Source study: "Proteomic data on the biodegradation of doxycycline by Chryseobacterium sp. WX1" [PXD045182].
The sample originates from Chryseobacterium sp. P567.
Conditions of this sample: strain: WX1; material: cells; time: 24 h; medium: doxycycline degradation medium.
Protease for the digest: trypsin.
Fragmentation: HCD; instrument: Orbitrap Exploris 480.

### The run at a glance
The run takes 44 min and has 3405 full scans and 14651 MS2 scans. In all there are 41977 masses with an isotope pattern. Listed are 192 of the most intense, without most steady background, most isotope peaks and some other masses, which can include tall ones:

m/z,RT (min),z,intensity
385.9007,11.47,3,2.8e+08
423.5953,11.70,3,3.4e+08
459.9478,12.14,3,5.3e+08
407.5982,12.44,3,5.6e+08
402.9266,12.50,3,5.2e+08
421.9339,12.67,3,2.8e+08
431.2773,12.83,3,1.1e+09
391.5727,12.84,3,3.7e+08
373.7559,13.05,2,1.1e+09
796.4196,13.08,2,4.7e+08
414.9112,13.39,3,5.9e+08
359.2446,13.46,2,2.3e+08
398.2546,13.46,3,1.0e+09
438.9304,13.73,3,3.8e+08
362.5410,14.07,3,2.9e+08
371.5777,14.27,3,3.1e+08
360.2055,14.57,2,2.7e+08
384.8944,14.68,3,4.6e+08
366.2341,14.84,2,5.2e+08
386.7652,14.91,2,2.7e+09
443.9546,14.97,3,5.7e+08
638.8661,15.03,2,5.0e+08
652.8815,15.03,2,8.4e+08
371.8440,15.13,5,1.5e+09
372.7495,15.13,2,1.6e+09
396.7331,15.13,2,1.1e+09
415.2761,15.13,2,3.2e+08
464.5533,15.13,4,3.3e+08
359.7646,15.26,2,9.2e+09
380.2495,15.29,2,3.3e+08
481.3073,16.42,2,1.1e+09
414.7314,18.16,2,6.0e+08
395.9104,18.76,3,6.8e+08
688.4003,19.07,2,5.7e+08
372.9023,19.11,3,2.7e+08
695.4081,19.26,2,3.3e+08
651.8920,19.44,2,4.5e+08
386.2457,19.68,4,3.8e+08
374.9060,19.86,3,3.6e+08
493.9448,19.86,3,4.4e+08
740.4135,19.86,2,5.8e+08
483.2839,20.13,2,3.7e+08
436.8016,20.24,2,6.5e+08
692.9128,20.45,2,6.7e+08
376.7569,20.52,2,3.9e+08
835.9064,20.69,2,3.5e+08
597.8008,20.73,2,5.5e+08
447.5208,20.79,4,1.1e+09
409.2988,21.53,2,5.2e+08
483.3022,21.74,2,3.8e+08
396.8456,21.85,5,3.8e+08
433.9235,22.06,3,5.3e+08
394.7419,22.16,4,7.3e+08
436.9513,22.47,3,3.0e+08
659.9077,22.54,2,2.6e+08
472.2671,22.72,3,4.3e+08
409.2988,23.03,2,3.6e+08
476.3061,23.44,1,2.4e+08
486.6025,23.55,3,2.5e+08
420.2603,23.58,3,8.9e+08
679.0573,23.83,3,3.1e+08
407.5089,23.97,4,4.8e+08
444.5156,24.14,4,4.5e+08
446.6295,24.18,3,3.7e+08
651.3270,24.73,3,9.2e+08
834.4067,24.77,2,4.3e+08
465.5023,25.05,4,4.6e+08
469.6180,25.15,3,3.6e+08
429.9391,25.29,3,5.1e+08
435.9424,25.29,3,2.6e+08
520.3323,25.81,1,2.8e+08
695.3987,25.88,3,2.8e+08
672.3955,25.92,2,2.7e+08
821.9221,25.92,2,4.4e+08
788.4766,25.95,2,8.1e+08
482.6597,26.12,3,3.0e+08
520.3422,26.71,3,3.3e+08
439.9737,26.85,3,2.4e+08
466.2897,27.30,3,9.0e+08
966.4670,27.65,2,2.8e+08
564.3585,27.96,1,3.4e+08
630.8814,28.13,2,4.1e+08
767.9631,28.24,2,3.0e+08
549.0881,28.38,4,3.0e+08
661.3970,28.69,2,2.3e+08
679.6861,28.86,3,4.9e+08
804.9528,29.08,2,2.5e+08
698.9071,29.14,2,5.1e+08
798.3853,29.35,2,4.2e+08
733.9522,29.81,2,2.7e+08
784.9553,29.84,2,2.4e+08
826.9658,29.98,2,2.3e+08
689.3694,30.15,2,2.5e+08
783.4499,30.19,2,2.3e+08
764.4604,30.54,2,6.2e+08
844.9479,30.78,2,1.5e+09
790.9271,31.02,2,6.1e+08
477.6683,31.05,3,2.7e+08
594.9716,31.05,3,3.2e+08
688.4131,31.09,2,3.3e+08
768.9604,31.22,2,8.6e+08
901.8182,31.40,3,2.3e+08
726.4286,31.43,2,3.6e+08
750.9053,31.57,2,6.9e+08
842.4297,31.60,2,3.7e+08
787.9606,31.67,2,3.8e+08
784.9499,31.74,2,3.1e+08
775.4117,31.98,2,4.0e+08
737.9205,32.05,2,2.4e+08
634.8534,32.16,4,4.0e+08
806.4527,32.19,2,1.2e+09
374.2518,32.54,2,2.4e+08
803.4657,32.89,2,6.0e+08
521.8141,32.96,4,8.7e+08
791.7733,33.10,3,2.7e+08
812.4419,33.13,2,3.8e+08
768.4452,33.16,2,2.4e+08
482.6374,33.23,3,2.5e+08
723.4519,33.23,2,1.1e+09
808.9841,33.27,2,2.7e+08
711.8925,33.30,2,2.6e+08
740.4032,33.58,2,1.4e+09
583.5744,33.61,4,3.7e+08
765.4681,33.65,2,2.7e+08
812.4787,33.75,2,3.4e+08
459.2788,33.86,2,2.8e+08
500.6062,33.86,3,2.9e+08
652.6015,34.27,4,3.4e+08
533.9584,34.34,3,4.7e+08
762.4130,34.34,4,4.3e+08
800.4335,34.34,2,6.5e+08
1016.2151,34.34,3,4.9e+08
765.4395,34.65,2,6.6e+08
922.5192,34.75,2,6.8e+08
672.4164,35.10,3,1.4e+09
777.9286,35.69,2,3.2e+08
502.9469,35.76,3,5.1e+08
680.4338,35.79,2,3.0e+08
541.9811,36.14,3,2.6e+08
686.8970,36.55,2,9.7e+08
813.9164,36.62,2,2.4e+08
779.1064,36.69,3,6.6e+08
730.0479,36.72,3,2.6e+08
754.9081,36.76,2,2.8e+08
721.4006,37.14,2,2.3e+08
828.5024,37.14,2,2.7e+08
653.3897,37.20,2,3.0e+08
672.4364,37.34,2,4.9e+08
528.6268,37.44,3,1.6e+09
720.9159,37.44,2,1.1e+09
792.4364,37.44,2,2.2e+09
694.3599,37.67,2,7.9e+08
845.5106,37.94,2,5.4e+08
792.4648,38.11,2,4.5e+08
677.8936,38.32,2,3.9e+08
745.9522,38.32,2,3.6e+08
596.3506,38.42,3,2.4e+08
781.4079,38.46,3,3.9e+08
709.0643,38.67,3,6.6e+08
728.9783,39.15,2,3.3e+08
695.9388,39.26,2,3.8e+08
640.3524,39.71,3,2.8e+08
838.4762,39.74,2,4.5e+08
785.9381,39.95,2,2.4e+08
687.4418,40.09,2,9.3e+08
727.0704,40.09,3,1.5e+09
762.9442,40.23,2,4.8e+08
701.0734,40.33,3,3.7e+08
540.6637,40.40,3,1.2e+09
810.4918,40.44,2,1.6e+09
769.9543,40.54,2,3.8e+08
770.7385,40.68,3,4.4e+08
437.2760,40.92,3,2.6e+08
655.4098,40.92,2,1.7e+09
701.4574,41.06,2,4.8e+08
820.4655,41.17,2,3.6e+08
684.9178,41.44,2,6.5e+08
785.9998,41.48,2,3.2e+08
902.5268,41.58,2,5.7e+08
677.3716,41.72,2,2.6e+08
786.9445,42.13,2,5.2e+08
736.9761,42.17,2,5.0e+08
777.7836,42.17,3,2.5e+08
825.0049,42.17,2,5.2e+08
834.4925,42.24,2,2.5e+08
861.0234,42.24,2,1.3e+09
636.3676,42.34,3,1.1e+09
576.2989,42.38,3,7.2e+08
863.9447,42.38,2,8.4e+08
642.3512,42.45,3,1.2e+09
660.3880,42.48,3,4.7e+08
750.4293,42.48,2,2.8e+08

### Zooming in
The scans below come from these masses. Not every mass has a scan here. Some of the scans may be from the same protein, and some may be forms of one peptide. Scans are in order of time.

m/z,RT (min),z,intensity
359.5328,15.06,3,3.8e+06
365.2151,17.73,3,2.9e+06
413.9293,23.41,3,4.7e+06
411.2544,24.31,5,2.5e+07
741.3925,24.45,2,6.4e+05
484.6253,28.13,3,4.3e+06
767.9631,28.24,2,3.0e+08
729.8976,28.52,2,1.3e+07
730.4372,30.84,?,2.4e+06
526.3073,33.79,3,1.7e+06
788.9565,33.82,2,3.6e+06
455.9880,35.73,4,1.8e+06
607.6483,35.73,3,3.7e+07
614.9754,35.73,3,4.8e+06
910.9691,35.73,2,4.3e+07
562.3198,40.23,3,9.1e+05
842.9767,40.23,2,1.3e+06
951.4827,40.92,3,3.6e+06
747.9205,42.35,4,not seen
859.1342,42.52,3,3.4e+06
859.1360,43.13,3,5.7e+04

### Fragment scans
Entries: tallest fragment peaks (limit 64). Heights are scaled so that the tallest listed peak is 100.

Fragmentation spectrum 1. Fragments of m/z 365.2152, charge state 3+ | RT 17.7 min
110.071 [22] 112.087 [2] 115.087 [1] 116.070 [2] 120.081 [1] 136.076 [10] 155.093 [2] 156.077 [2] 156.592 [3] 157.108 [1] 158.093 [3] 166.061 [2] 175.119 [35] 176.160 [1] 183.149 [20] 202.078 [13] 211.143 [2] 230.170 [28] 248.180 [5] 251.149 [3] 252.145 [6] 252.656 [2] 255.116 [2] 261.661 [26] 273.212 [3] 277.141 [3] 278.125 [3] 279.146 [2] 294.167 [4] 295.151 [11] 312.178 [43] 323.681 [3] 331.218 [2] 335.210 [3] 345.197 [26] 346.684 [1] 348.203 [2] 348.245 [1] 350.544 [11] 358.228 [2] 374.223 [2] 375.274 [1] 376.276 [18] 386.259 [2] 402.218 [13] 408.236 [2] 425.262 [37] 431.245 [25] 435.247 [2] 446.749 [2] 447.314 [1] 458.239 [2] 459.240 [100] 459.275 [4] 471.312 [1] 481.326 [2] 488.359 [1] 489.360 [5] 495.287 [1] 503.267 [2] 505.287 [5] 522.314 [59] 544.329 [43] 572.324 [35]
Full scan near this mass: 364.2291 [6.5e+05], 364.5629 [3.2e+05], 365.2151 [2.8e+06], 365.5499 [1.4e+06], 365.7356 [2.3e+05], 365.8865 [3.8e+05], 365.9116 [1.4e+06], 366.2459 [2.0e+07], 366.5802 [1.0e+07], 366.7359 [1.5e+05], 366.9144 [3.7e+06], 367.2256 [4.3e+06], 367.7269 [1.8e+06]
Peak annotations:
y1 +R 175.119
y2 +H 312.178
y2 2+ 156.592
y3 +I 425.262
y4 +P 522.314
y4 2+ 261.661
b1 +[TMT6plex]-D 345.197
b2 +G 402.218
b3 +G 459.240
b4 +L 572.324
y1-H2O 157.108
y1-NH3 158.093
y2-H2O 294.167
y2-NH3 295.151
y3-NH3 408.236
y4-NH3 505.287
a2 374.223
a3 431.245
a4 544.329
int. LP-CO 183.149
int. LP 211.143
int. IH 251.149
int. PIH 348.203
H immonium 110.071
R-NH3 immonium 112.087
tag ion 230.170
Proposed sequence: [TMT6plex]-DGGLPIHR
Estimated confidence: 0.99
Other contenders: none

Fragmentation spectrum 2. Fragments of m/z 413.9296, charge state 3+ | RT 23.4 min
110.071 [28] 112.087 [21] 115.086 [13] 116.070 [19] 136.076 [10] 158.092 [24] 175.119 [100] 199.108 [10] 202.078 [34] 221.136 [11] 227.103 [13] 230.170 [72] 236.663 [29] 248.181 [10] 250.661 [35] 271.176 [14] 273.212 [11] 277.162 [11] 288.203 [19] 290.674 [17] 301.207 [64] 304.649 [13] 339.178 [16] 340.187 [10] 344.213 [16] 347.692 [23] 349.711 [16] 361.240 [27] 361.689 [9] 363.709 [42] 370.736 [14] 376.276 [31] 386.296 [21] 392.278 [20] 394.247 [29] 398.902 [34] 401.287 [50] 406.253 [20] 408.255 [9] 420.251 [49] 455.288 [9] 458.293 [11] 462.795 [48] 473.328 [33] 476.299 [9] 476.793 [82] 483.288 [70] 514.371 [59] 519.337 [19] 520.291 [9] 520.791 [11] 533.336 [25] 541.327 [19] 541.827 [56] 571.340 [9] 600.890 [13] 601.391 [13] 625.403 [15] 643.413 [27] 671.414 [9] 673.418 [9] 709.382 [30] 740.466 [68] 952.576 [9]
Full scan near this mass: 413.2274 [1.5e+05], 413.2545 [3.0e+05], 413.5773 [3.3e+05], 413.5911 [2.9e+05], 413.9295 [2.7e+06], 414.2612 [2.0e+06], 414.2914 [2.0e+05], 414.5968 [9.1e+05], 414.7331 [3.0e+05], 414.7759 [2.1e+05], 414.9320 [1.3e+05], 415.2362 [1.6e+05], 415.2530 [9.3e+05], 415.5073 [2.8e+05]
Peak annotations:
y1 +R 175.119
y2 +L 288.203
y3 +L 401.287
y4 +L 514.371
y5 +E 643.413
y6 +P 740.466
y6 2+ 370.736
b1 +[TMT6plex]-N 344.213
b2 2+ +R 250.661
b4 2+ +PE 363.709
b5 2+ +L 420.251
b6 +L 952.576
b6 2+ 476.793
b7 2+ +L 533.336
y1-NH3 158.092
y2-NH3 271.176
y5-H2O 625.403
b2-NH3 483.288
b3-NH3 2+ 290.674
b4-NH3 709.382
p-NH3 3+ 408.255
int. PE-CO 199.108
int. PE 227.103
int. PEL 340.187
R-NH3 immonium 112.087
tag ion 230.170
Proposed sequence: [TMT6plex]-NRPELLLR
Estimated confidence: 0.99
Other contenders: none

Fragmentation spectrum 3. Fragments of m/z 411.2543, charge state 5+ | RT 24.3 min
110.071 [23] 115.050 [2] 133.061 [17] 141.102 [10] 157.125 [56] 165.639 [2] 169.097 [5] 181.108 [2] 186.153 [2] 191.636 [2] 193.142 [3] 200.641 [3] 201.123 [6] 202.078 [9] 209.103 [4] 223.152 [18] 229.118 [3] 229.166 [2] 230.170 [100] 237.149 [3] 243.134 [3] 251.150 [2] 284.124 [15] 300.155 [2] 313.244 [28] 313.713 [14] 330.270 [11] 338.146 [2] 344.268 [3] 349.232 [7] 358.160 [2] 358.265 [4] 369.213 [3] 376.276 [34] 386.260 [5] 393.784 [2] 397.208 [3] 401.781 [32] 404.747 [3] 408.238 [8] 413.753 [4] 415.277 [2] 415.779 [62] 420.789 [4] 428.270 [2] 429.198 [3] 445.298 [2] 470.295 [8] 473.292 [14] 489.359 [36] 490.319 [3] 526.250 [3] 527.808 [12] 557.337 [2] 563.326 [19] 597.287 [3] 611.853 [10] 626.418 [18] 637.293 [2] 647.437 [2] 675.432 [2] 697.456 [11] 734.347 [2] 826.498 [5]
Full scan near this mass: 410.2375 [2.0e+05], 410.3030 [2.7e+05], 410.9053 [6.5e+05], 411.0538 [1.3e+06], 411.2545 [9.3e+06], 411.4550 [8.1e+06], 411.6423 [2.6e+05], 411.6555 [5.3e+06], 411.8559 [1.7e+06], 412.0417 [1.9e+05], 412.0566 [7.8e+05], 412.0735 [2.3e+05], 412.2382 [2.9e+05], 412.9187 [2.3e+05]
Peak annotations:
y1 +K[TMT6plex] 376.276
y2 +L 489.359
y3 +H 626.418
y3 2+ 313.713
y4 +A 697.456
y4 2+ 349.232
y5 +E 826.498
y5 2+ 413.753
y6 2+ +L 470.295
y7 2+ +D 527.808
y8 2+ +A 563.326
y9 2+ +P 611.853
y9 3+ 408.238
b2 +DK[TMT6plex] 473.292
b2 2+ 237.149
b3 2+ +K[TMT6plex] 415.779
b6 2+ +PAD 557.337
y1-H2O 358.265
y5-H2O 2+ 404.747
a2 445.298
int. PA-CO 141.102
int. PA 169.097
int. AH-CO 181.108
int. DL-CO 201.123
int. AH 209.103
int. DL 229.118
int. LE 243.134
int. HL 251.150
int. PAD 284.124
int. ADL 300.155
int. EAH 338.146
int. DLE 358.160
int. PADL 397.208
int. ADLE 429.198
int. PADLE 526.250
int. PADLEA 597.287
H immonium 110.071
tag ion 230.170
Proposed sequence: DK[TMT6plex]K[TMT6plex]PADLEAHLK[TMT6plex]
Estimated confidence: 0.99
Other contenders: none

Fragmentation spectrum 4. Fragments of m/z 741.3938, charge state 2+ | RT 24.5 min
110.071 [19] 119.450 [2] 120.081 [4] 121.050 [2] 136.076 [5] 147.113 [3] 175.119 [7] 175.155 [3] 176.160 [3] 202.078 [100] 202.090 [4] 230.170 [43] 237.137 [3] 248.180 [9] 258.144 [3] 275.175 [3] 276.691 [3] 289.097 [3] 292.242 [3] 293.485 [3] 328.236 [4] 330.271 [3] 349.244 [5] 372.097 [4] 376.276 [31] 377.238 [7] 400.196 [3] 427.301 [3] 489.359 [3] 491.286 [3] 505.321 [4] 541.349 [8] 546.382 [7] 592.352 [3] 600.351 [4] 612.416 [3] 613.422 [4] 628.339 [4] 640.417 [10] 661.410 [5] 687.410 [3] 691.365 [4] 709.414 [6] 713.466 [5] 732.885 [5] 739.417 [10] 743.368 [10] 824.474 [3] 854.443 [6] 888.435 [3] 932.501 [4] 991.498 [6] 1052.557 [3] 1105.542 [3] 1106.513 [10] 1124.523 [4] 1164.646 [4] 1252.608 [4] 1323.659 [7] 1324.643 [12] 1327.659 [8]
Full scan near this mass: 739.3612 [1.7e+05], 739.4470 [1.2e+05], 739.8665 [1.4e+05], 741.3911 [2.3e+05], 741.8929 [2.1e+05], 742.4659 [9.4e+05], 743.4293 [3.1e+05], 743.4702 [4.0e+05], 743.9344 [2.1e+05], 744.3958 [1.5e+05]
Peak annotations:
y1 +K[TMT6plex] 376.276
y3 +TD 592.352
y4 +F 739.417
y5 +D 854.443
y7 +NH 1105.542
b1 +[TMT6plex]-F 377.238
b2 +N 491.286
b3 +H 628.339
b4 +D 743.368
b6 +FT 991.498
b7 +D 1106.513
a1 349.244
a3 600.351
p-NH3 2+ 732.885
H immonium 110.071
F immonium 120.081
tag ion 230.170
Proposed sequence: [TMT6plex]-FNHDFTDK[TMT6plex]
Estimated confidence: 0.99
Other contenders: none

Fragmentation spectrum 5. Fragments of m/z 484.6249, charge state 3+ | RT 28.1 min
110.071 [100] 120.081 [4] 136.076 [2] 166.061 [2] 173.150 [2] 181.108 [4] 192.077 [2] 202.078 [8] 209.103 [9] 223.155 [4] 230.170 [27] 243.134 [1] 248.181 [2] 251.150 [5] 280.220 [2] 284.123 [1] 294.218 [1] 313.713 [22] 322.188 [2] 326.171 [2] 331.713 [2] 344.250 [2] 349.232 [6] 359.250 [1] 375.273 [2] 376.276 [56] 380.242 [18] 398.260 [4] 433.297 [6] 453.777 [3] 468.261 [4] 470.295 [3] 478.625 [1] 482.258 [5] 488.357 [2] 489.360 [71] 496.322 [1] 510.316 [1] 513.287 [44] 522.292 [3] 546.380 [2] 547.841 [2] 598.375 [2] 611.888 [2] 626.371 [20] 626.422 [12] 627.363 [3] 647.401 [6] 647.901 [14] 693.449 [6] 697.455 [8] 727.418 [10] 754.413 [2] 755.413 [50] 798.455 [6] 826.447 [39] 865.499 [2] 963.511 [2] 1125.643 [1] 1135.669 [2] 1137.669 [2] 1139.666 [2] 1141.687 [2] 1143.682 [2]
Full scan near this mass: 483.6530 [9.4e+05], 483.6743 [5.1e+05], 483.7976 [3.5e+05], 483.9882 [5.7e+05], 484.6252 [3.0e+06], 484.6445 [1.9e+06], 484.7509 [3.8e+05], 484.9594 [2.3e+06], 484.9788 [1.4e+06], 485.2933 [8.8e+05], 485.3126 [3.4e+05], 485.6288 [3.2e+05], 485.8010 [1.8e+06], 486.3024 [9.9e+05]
Compared with scan 3, the neutral mass is about 600.38 Da lighter. The peaks in common include scan 3's y1, y2, y3, y3 2+, y4, y4 2+ and y6 2+.
Peak annotations:
y1 +K[TMT6plex] 376.276
y2 +L 489.360
y3 +H 626.422
y3 2+ 313.713
y4 +A 697.455
y4 2+ 349.232
y6 2+ +LE 470.295
y8 +AD 1125.643
b2 +[TMT6plex]-PA 398.260
b3 +D 513.287
b4 +L 626.371
b5 +E 755.413
b6 +A 826.447
b7 +H 963.511
b7 2+ 482.258
y1-NH3 359.250
a4 598.375
a5 727.418
a6 798.455
p-H2O 3+ 478.625
int. AH-CO 181.108
int. AH 209.103
int. HL-CO 223.155
int. LE 243.134
int. HL 251.150
int. AHL 322.188
H immonium 110.071
tag ion 230.170
Proposed sequence: [TMT6plex]-PADLEAHLK[TMT6plex]
Estimated confidence: 0.99
Other contenders: none

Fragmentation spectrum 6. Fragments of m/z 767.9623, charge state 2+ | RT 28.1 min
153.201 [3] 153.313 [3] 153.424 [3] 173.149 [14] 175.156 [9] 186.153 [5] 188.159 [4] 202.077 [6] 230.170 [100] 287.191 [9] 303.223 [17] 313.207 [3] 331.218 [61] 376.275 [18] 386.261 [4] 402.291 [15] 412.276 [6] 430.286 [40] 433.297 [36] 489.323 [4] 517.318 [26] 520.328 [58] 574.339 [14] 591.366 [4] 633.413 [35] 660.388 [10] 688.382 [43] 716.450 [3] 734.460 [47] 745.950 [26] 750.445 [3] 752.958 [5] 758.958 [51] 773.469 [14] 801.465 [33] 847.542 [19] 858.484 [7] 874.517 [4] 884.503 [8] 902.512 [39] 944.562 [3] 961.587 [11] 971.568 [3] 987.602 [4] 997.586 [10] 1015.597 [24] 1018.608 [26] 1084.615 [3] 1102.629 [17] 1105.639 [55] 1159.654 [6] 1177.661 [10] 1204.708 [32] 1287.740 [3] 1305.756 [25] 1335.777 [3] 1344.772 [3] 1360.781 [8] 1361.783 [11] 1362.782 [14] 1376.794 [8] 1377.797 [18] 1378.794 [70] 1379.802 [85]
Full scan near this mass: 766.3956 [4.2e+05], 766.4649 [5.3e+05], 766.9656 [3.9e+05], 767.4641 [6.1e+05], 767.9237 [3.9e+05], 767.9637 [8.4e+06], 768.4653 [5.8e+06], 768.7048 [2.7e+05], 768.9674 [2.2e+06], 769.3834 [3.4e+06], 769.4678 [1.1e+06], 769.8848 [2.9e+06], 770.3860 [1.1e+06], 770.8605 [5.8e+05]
Peak annotations:
y1 +K[TMT6plex] 376.275
y2 +G 433.297
y3 +S 520.328
y4 +L 633.413
y5 +T 734.460
y6 +L 847.542
y7 +N 961.587
y8 +G 1018.608
y9 +S 1105.639
y10 +V 1204.708
b1 +[TMT6plex]-T 331.218
b2 +V 430.286
b3 +S 517.318
b4 +G 574.339
b5 +N 688.382
b6 +L 801.465
b7 +T 902.512
b8 +L 1015.597
b9 +S 1102.629
b10 +G 1159.654
y5-H2O 716.450
y7-NH3 944.562
b2-H2O 412.276
b7-H2O 884.503
b8-H2O 997.586
b9-H2O 1084.615
a1 303.223
a2 402.291
a3 489.323
a5 660.388
a6 773.469
a7 874.517
a8 987.602
p-H2O 2+ 758.958
tag ion 230.170
Proposed sequence: [TMT6plex]-TVSGNLTLSGK[TMT6plex]
Estimated confidence: 0.99
Other contenders: none

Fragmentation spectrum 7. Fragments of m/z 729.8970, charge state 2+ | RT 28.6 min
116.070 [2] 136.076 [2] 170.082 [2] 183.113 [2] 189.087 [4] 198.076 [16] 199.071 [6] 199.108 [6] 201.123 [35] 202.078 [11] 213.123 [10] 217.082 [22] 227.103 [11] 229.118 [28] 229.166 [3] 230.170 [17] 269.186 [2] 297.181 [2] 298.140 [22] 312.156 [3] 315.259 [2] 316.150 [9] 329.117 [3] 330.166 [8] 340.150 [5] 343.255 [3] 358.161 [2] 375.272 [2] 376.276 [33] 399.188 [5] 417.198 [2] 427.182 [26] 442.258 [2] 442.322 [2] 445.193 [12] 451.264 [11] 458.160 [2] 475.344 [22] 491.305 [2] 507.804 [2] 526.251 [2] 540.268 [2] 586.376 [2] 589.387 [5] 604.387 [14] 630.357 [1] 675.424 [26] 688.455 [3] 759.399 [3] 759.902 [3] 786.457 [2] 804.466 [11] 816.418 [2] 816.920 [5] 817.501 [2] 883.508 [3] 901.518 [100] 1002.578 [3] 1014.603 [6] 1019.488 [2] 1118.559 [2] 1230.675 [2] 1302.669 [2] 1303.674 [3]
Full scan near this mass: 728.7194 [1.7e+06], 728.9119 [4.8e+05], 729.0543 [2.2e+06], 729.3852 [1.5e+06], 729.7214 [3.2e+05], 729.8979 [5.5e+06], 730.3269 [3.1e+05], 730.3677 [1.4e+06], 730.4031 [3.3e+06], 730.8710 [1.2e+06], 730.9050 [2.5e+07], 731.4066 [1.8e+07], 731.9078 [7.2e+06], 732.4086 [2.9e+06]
Peak annotations:
y1 +K[TMT6plex] 376.276
y2 +V 475.344
y3 +E 604.387
y4 +A 675.424
y5 +E 804.466
y6 +P 901.518
y6 2+ 451.264
y7 +L 1014.603
y7 2+ 507.804
y9 +SE 1230.675
b2 +DI 229.118
b3 +S 316.150
b4 +E 445.193
y3-H2O 586.376
y5-H2O 786.457
y6-H2O 883.508
y6-H2O 2+ 442.258
b3-H2O 298.140
b4-H2O 427.182
b5-H2O 540.268
a2 201.123
a4 417.198
int. SE-CO 189.087
int. SE-H2O 199.071
int. PE-CO 199.108
int. SE 217.082
int. PE 227.103
int. ISE-H2O 312.156
int. ISE 330.166
int. PEAEV 526.251
tag ion 230.170
Proposed sequence: DISELPEAEVK[TMT6plex]
Estimated confidence: 0.99
Other contenders: none

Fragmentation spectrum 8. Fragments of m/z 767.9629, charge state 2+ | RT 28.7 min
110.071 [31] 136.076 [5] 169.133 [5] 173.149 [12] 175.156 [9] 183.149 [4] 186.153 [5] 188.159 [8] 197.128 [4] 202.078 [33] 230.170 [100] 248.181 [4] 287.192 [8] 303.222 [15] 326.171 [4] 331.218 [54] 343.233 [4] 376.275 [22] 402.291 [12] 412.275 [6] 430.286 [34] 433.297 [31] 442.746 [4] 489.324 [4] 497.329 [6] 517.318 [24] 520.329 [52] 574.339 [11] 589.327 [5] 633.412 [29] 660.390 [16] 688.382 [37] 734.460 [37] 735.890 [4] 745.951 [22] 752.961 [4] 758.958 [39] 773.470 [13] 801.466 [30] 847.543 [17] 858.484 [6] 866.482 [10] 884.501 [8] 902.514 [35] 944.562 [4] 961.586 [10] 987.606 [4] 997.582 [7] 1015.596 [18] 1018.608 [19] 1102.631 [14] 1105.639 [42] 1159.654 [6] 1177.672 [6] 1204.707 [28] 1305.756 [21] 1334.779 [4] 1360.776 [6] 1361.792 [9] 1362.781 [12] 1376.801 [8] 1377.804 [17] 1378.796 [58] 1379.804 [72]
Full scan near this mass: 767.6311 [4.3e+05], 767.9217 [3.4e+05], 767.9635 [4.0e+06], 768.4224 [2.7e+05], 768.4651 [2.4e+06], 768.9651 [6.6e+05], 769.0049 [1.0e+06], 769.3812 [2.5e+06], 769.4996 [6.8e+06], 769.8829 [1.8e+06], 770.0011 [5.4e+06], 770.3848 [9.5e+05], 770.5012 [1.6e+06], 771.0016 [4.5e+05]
Same precursor as scan 6. Shared peaks include that scan's y3, y4, y5, y6, y7, y8, y9 and y10.
Peak annotations:
y1 +K[TMT6plex] 376.275
y2 +G 433.297
y3 +S 520.329
y4 +L 633.412
y5 +T 734.460
y6 +L 847.543
y7 +N 961.586
y8 +G 1018.608
y9 +S 1105.639
y10 +V 1204.707
b1 +[TMT6plex]-T 331.218
b2 +V 430.286
b3 +S 517.318
b4 +G 574.339
b5 +N 688.382
b6 +L 801.466
b7 +T 902.514
b8 +L 1015.596
b9 +S 1102.631
b10 +G 1159.654
y7-NH3 944.562
b2-H2O 412.275
b7-H2O 884.501
b8-H2O 997.582
a1 303.222
a2 402.291
a3 489.324
a5 660.390
a6 773.470
a8 987.606
p-H2O 2+ 758.958
tag ion 230.170
Proposed sequence: [TMT6plex]-TVSGNLTLSGK[TMT6plex]
Estimated confidence: 0.99
Other contenders: none

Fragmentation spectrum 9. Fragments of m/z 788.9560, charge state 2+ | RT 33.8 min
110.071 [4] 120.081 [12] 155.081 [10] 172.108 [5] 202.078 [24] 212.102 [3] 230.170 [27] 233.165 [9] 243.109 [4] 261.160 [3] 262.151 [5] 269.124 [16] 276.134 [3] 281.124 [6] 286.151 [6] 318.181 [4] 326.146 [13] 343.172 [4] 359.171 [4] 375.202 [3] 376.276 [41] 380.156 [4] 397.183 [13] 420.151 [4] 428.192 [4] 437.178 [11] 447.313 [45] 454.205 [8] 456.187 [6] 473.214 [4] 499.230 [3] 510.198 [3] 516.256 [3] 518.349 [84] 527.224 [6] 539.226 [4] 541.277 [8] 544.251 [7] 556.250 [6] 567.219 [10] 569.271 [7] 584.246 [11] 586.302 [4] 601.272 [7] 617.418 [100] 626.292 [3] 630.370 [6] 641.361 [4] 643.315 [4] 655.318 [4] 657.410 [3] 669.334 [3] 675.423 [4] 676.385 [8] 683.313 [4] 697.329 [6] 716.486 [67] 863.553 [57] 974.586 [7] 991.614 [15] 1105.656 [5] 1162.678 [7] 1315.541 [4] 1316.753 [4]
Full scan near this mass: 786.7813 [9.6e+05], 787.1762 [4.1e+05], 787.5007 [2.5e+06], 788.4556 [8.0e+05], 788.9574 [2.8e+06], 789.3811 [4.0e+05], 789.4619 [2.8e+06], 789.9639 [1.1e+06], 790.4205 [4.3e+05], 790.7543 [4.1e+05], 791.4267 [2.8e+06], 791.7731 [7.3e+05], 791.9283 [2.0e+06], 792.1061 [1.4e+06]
Peak annotations:
y1 +K[TMT6plex] 376.276
y2 +A 447.313
y3 +A 518.349
y4 +V 617.418
y5 +V 716.486
y6 +F 863.553
y7 +Q 991.614
y8 +N 1105.656
y9 +G 1162.678
y10 2+ +P 630.370
y11 +G 1316.753
b2 +IF 261.160
b3 +G 318.181
b6 +PGN 586.302
y7-NH3 974.586
b6-NH3 569.271
b7-NH3 697.329
a2 233.165
int. GP 155.081
int. GPG 212.102
int. NQ 243.109
int. PGN 269.124
int. QF 276.134
int. GPGN 326.146
int. FGPG 359.171
int. QFV 375.202
int. PGNQ 397.183
int. PGNQF 544.251
F immonium 120.081
tag ion 230.170
Proposed sequence: IFGPGNQFVVAAK[TMT6plex]
Estimated confidence: 0.99
Other contenders: none

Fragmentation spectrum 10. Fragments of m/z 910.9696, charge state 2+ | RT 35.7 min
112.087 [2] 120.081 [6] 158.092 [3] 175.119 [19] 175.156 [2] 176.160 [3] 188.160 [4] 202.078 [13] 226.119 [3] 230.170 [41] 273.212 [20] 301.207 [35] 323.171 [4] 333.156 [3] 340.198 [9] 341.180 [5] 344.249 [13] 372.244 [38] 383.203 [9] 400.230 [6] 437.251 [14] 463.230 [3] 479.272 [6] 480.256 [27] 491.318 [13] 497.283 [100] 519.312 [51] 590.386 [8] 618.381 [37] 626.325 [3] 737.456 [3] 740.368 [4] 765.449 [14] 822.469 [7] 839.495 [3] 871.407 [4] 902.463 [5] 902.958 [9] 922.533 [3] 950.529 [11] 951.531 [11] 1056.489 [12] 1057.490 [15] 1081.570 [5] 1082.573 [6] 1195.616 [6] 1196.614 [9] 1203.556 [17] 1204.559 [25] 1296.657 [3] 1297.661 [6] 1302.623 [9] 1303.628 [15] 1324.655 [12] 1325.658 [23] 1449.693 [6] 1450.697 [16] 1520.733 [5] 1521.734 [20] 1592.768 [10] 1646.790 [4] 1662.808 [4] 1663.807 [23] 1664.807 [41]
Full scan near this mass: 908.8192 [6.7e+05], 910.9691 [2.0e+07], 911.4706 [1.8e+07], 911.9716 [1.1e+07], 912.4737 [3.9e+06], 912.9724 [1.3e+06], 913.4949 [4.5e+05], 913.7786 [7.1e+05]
Peak annotations:
y1 +R 175.119
y4 +PGA 400.230
y5 +P 497.283
y6 +E 626.325
y7 +N 740.368
y8 +M 871.407
y10 +GQ 1056.489
y11 +F 1203.556
y12 +V 1302.623
y13 +F 1449.693
y14 +A 1520.733
b1 +[TMT6plex]-A 301.207
b2 +A 372.244
b3 +F 519.312
b4 +V 618.381
b5 +F 765.449
b6 +G 822.469
b7 +Q 950.529
b8 +M 1081.570
b9 +N 1195.616
b10 +E 1324.655
y1-NH3 158.092
y4-NH3 383.203
y5-NH3 480.256
a1 273.212
a2 344.249
a3 491.318
a4 590.386
a5 737.456
a7 922.533
a10 1296.657
p-NH3 2+ 902.463
int. PGA 226.119
int. PPGA 323.171
int. FGQ 333.156
R-NH3 immonium 112.087
F immonium 120.081
tag ion 230.170
p-NH3 2+ isotope 902.958
b7 isotope 951.531
y10 isotope 1057.490
b8 isotope 1082.573
y11 isotope 1204.559
Proposed sequence: [TMT6plex]-AAFVFGQMNEPPGAR
Estimated confidence: 0.99
Other contenders: none

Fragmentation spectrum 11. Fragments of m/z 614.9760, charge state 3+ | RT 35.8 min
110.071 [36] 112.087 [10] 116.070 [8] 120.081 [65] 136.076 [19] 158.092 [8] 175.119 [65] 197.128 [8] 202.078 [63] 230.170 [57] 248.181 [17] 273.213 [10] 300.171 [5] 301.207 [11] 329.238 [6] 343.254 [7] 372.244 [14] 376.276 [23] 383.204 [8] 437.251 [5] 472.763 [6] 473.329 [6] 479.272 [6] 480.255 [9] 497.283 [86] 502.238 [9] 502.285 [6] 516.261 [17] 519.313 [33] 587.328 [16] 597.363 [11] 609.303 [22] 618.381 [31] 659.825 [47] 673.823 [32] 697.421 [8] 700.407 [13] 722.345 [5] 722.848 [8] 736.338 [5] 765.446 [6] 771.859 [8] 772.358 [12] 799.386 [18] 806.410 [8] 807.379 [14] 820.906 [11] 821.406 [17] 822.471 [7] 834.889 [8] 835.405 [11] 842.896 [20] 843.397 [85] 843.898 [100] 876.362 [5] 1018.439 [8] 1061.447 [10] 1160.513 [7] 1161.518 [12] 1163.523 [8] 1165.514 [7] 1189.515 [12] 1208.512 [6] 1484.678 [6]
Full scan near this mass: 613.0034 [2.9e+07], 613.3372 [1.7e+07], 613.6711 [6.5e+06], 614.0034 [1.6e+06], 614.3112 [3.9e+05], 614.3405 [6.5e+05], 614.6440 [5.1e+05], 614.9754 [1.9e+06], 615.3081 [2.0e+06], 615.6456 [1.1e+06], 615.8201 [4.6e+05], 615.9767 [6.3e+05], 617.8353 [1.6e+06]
Compared with scan 10, this peptide measures about 21.98 Da heavier. The peaks in common include that scan's b1, b2, b3, b4, b5, b6, y1 and y5.
Peak annotations:
y1 +R 175.119
y5 497.283
y13 2+ 736.338
y14 2+ +A 771.859
b1 +[TMT6plex]-A 301.207
b2 +A 372.244
b3 +F 519.313
b4 +V 618.381
b5 +F 765.446
b6 +G 822.471
y1-NH3 158.092
y4-NH3 383.204
y5-NH3 480.255
y8-NH3 876.362
y10-NH3 1061.447
y11-NH3 1208.512
a1 273.213
p-NH3 3+ 609.303
R-NH3 immonium 112.087
F immonium 120.081
tag ion 230.170
y14 2+ isotope 772.358
Proposed sequence: [TMT6plex]-AAFVFGQMNEPPGAR, carrying a sodium ion in place of a proton (+21.982 Da) at an undetermined site
Estimated confidence: 0.90
Other contenders: none

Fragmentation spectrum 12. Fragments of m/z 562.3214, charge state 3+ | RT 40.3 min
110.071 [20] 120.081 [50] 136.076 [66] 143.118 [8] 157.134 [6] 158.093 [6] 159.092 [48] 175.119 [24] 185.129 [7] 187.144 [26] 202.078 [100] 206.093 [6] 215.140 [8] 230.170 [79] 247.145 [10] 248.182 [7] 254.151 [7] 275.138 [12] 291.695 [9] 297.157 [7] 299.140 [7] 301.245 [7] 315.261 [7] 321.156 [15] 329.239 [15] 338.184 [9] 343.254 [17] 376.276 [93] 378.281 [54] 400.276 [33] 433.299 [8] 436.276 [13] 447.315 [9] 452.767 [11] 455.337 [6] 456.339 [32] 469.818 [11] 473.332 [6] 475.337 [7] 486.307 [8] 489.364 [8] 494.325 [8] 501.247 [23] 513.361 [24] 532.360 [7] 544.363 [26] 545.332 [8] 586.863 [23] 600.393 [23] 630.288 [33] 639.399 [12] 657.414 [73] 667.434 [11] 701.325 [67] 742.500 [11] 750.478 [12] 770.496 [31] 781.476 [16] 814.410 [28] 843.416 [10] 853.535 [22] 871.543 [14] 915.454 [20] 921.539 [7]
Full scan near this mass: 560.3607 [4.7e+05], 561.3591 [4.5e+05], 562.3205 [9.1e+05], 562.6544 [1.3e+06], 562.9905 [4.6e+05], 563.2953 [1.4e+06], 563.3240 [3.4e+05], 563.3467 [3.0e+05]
Peak annotations:
y1 +R 175.119
y2 +Y 338.184
y3 +Y 501.247
y4 +E 630.288
y5 +A 701.325
y6 +L 814.410
y7 +T 915.454
b1 +[TMT6plex]-V 329.239
b2 +A 400.276
b3 +L 513.361
b4 +S 600.393
b5 +G 657.414
b6 +L 770.496
b7 +T 871.543
y1-NH3 158.093
y2-NH3 321.156
b5-H2O 639.399
b7-H2O 853.535
a1 301.245
a6 742.500
Y immonium 136.076
tag ion 230.170
Proposed sequence: [TMT6plex]-VALSGLTLAEYYR
Estimated confidence: 0.99
Other contenders: none

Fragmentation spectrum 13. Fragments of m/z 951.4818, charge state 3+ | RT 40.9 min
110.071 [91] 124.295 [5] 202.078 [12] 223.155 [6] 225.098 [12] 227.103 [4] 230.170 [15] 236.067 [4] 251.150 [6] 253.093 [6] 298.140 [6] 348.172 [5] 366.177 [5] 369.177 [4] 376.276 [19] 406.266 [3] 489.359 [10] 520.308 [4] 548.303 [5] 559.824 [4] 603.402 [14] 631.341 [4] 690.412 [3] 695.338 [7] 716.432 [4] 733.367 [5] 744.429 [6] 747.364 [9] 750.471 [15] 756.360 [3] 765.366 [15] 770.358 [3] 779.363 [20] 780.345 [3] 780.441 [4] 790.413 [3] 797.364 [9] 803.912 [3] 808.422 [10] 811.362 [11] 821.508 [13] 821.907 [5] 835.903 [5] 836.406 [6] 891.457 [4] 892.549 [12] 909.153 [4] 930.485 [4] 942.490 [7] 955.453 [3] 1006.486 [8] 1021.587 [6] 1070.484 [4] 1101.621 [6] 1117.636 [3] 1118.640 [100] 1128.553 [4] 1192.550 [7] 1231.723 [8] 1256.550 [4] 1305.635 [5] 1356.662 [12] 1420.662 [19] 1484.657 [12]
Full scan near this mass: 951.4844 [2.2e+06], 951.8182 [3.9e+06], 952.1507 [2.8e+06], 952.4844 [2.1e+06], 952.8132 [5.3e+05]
Peak annotations:
y1 +K[TMT6plex] 376.276
y2 +L 489.359
y3 +N 603.402
y4 +F 750.471
y5 +A 821.508
y6 +A 892.549
y7 +E 1021.587
y8 +P 1118.640
y8 2+ 559.824
y9 +L 1231.723
b3 +[TMT6plex]-GFN 548.303
b4 +M[Oxidation] 695.338
b5 +I 808.422
b6 +M[Oxidation] 955.453
b7 +D 1070.484
b9 +GE 1256.550
b11 +LD 1484.657
b12 2+ +H 811.362
y8-NH3 1101.621
b4-CH4SO 631.341
b5-CH4SO 744.429
b5-H2O 790.413
b6-CH4SO 891.457
b7-CH4SO 1006.486
b9-CH4SO 1192.550
b10-CH4SO 1305.635
b11-CH4SO 1420.662
a2 406.266
a3 520.308
int. HL-CO 223.155
int. DH-CO 225.098
int. PE 227.103
int. HL 251.150
int. DH 253.093
int. PEA 298.140
int. LDH 366.177
int. PEAA 369.177
H immonium 110.071
tag ion 230.170
Proposed sequence: [TMT6plex]-GFNM[Oxidation]IM[Oxidation]DGELDHLPEAAFNLK[TMT6plex]
Estimated confidence: 0.99
Other contenders: none

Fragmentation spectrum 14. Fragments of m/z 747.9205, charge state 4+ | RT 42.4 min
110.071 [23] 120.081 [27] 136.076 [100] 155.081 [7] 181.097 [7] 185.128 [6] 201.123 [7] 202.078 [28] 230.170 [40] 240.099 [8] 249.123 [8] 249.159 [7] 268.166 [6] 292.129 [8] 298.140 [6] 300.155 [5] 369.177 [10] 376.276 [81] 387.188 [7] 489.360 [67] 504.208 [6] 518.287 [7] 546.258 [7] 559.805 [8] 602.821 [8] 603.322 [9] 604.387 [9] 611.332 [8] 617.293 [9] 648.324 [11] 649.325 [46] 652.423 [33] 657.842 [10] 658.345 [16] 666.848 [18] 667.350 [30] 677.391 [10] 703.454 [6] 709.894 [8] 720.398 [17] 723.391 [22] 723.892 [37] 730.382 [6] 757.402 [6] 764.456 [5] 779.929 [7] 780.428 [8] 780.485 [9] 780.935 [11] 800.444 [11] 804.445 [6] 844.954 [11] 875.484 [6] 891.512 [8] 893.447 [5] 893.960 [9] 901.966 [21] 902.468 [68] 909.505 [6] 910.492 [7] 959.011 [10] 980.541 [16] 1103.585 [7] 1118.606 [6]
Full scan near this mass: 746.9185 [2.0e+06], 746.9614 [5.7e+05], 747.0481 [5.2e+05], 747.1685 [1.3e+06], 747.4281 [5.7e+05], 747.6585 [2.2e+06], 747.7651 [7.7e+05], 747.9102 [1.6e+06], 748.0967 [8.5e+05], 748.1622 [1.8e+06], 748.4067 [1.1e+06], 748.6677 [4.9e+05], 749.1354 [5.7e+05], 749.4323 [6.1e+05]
Peak annotations:
y1 +K[TMT6plex] 376.276
y2 +I 489.360
y3 +D 604.387
y4 +V 703.454
b11 2+ 757.402
int. GIP 268.166
int. VAE 300.155
H immonium 110.071
F immonium 120.081
tag ion 230.170
Proposed sequence: [TMT6plex]-FLSQPFHVAEQFTGIPGSLVDIK[TMT6plex]
Estimated confidence: 0.60
Other contenders: another sequence or form, 0.40

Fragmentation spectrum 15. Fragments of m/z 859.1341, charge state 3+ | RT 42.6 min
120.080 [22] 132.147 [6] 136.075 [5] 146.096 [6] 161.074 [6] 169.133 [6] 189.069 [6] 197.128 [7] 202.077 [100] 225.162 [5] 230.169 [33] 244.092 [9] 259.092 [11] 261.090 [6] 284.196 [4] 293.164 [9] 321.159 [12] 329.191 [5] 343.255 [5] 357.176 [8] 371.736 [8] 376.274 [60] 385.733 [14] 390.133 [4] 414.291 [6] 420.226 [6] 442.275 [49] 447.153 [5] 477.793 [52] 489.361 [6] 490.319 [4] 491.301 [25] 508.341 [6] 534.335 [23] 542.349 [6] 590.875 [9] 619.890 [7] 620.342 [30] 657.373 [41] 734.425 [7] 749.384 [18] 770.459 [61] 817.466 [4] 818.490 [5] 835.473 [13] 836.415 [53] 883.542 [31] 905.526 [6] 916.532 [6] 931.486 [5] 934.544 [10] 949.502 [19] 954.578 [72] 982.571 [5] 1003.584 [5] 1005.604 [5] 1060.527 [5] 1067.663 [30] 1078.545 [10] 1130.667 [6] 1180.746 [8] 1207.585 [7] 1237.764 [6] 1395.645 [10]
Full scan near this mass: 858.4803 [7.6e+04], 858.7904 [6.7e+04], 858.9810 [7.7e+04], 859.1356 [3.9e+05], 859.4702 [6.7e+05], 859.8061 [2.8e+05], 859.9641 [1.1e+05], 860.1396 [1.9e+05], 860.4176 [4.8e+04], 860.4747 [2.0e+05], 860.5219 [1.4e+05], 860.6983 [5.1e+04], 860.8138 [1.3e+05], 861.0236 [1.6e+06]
Peak annotations:
y1 +K[TMT6plex] 376.274
y2 +D 491.301
y3 +E 620.342
y4 +E 749.384
y5 +S 836.415
y6 +L 949.502
y7 +E 1078.545
y8 +E 1207.585
y10 +GM 1395.645
b2 +[TMT6plex]-AL 414.291
b3 +Q 542.349
b4 +D 657.373
b5 +I 770.459
b6 +I 883.542
b7 +A 954.578
b8 +I 1067.663
b9 +L 1180.746
b10 +G 1237.764
y6-H2O 931.486
y7-H2O 1060.527
int. GM-CO 161.074
int. GM 189.069
int. QD 244.092
int. EE 259.092
int. ME 261.090
int. ILG 284.196
int. LQD 357.176
int. MEE 390.133
int. GMEE 447.153
tag ion 230.169
Proposed sequence: [TMT6plex]-ALQDIIAILGMEELSEEDK[TMT6plex]
Estimated confidence: 0.99
Other contenders: none

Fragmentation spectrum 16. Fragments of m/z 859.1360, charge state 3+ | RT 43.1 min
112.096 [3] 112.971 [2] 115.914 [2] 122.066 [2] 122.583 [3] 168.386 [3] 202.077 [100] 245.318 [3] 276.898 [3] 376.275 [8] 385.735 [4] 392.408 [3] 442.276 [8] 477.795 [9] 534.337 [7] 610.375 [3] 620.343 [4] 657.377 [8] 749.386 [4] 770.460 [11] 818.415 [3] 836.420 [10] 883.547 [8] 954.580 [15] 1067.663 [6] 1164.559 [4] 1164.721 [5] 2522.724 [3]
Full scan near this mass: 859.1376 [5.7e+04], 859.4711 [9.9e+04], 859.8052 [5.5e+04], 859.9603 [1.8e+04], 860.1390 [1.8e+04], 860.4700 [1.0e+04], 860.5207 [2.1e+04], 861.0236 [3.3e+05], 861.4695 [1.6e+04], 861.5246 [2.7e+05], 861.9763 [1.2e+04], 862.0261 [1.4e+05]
The same precursor as scan 15. Recurring here: that scan's b5, b6, b7, b8, y1, y3, y4 and y5.
Peak annotations:
y1 +K[TMT6plex] 376.275
y3 +ED 620.343
y4 +E 749.386
y5 +S 836.420
b4 657.377
b5 +I 770.460
b6 +I 883.547
b7 +A 954.580
b8 +I 1067.663
y5-H2O 818.415
Proposed sequence: [TMT6plex]-ALQDIIAILGMEELSEEDK[TMT6plex]
Estimated confidence: 0.99
Other contenders: none

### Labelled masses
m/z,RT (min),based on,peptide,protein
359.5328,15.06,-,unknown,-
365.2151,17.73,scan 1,[TMT6plex]-DGGLPIHR,atpD
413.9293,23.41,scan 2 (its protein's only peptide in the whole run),[TMT6plex]-NRPELLLR,Crp/Fnr family transcriptional regulator (A0A411DST3) (rests on one peptide)
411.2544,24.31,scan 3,DK[TMT6plex]K[TMT6plex]PADLEAHLK[TMT6plex],YceI family protein (A0A411DHL6)
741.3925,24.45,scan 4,[TMT6plex]-FNHDFTDK[TMT6plex],SusC/RagA family TonB-linked outer membrane protein (A0A0N0IX52)
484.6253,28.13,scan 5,[TMT6plex]-PADLEAHLK[TMT6plex],YceI family protein (A0A411DHL6)
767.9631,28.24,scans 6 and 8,[TMT6plex]-TVSGNLTLSGK[TMT6plex],YceI family protein (A0A411DHL6)
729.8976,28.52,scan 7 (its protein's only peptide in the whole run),DISELPEAEVK[TMT6plex],inorganic diphosphatase (A0A411DTH3) (rests on one peptide)
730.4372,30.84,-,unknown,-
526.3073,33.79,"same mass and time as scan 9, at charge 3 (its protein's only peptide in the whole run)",IFGPGNQFVVAAK[TMT6plex],hisD (rests on one peptide)
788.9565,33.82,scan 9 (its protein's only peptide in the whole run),IFGPGNQFVVAAK[TMT6plex],hisD (rests on one peptide)
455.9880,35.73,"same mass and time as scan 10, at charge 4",[TMT6plex]-AAFVFGQMNEPPGAR,atpD
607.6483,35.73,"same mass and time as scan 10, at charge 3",[TMT6plex]-AAFVFGQMNEPPGAR,atpD
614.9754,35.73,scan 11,[TMT6plex]-AAFVFGQMNEPPGAR with a sodium ion in place of a proton (+21.982 Da); the site is not settled,atpD
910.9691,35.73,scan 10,[TMT6plex]-AAFVFGQMNEPPGAR,atpD
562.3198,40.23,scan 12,[TMT6plex]-VALSGLTLAEYYR,atpD
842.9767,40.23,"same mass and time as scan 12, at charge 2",[TMT6plex]-VALSGLTLAEYYR,atpD
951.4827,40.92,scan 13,[TMT6plex]-GFNM[Oxidation]IM[Oxidation]DGELDHLPEAAFNLK[TMT6plex],atpD
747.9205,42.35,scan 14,[TMT6plex]-FLSQPFHVAEQFTGIPGSLVDIK[TMT6plex] (uncertain),"atpD, if the peptide is right"
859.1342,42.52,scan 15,[TMT6plex]-ALQDIIAILGMEELSEEDK[TMT6plex],atpD
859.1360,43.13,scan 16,[TMT6plex]-ALQDIIAILGMEELSEEDK[TMT6plex],atpD

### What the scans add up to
- Scans 1, 10, 11, 12, 13, 15 and 16: 5 peptides of ATP synthase subunit beta (atpD, A0A411DN17, Chryseobacterium indologenes). These scans cover residues 110-117, 235-249, 252-264, 407-425 and 464-484 of its 502 residues. Scan 14 may belong here too.
- Scans 3, 5, 6 and 8: 3 peptides of YceI family protein (EU348_01150, A0A411DHL6, Chryseobacterium indologenes). These scans cover residues 107-118 and 155-165 of its 225 residues.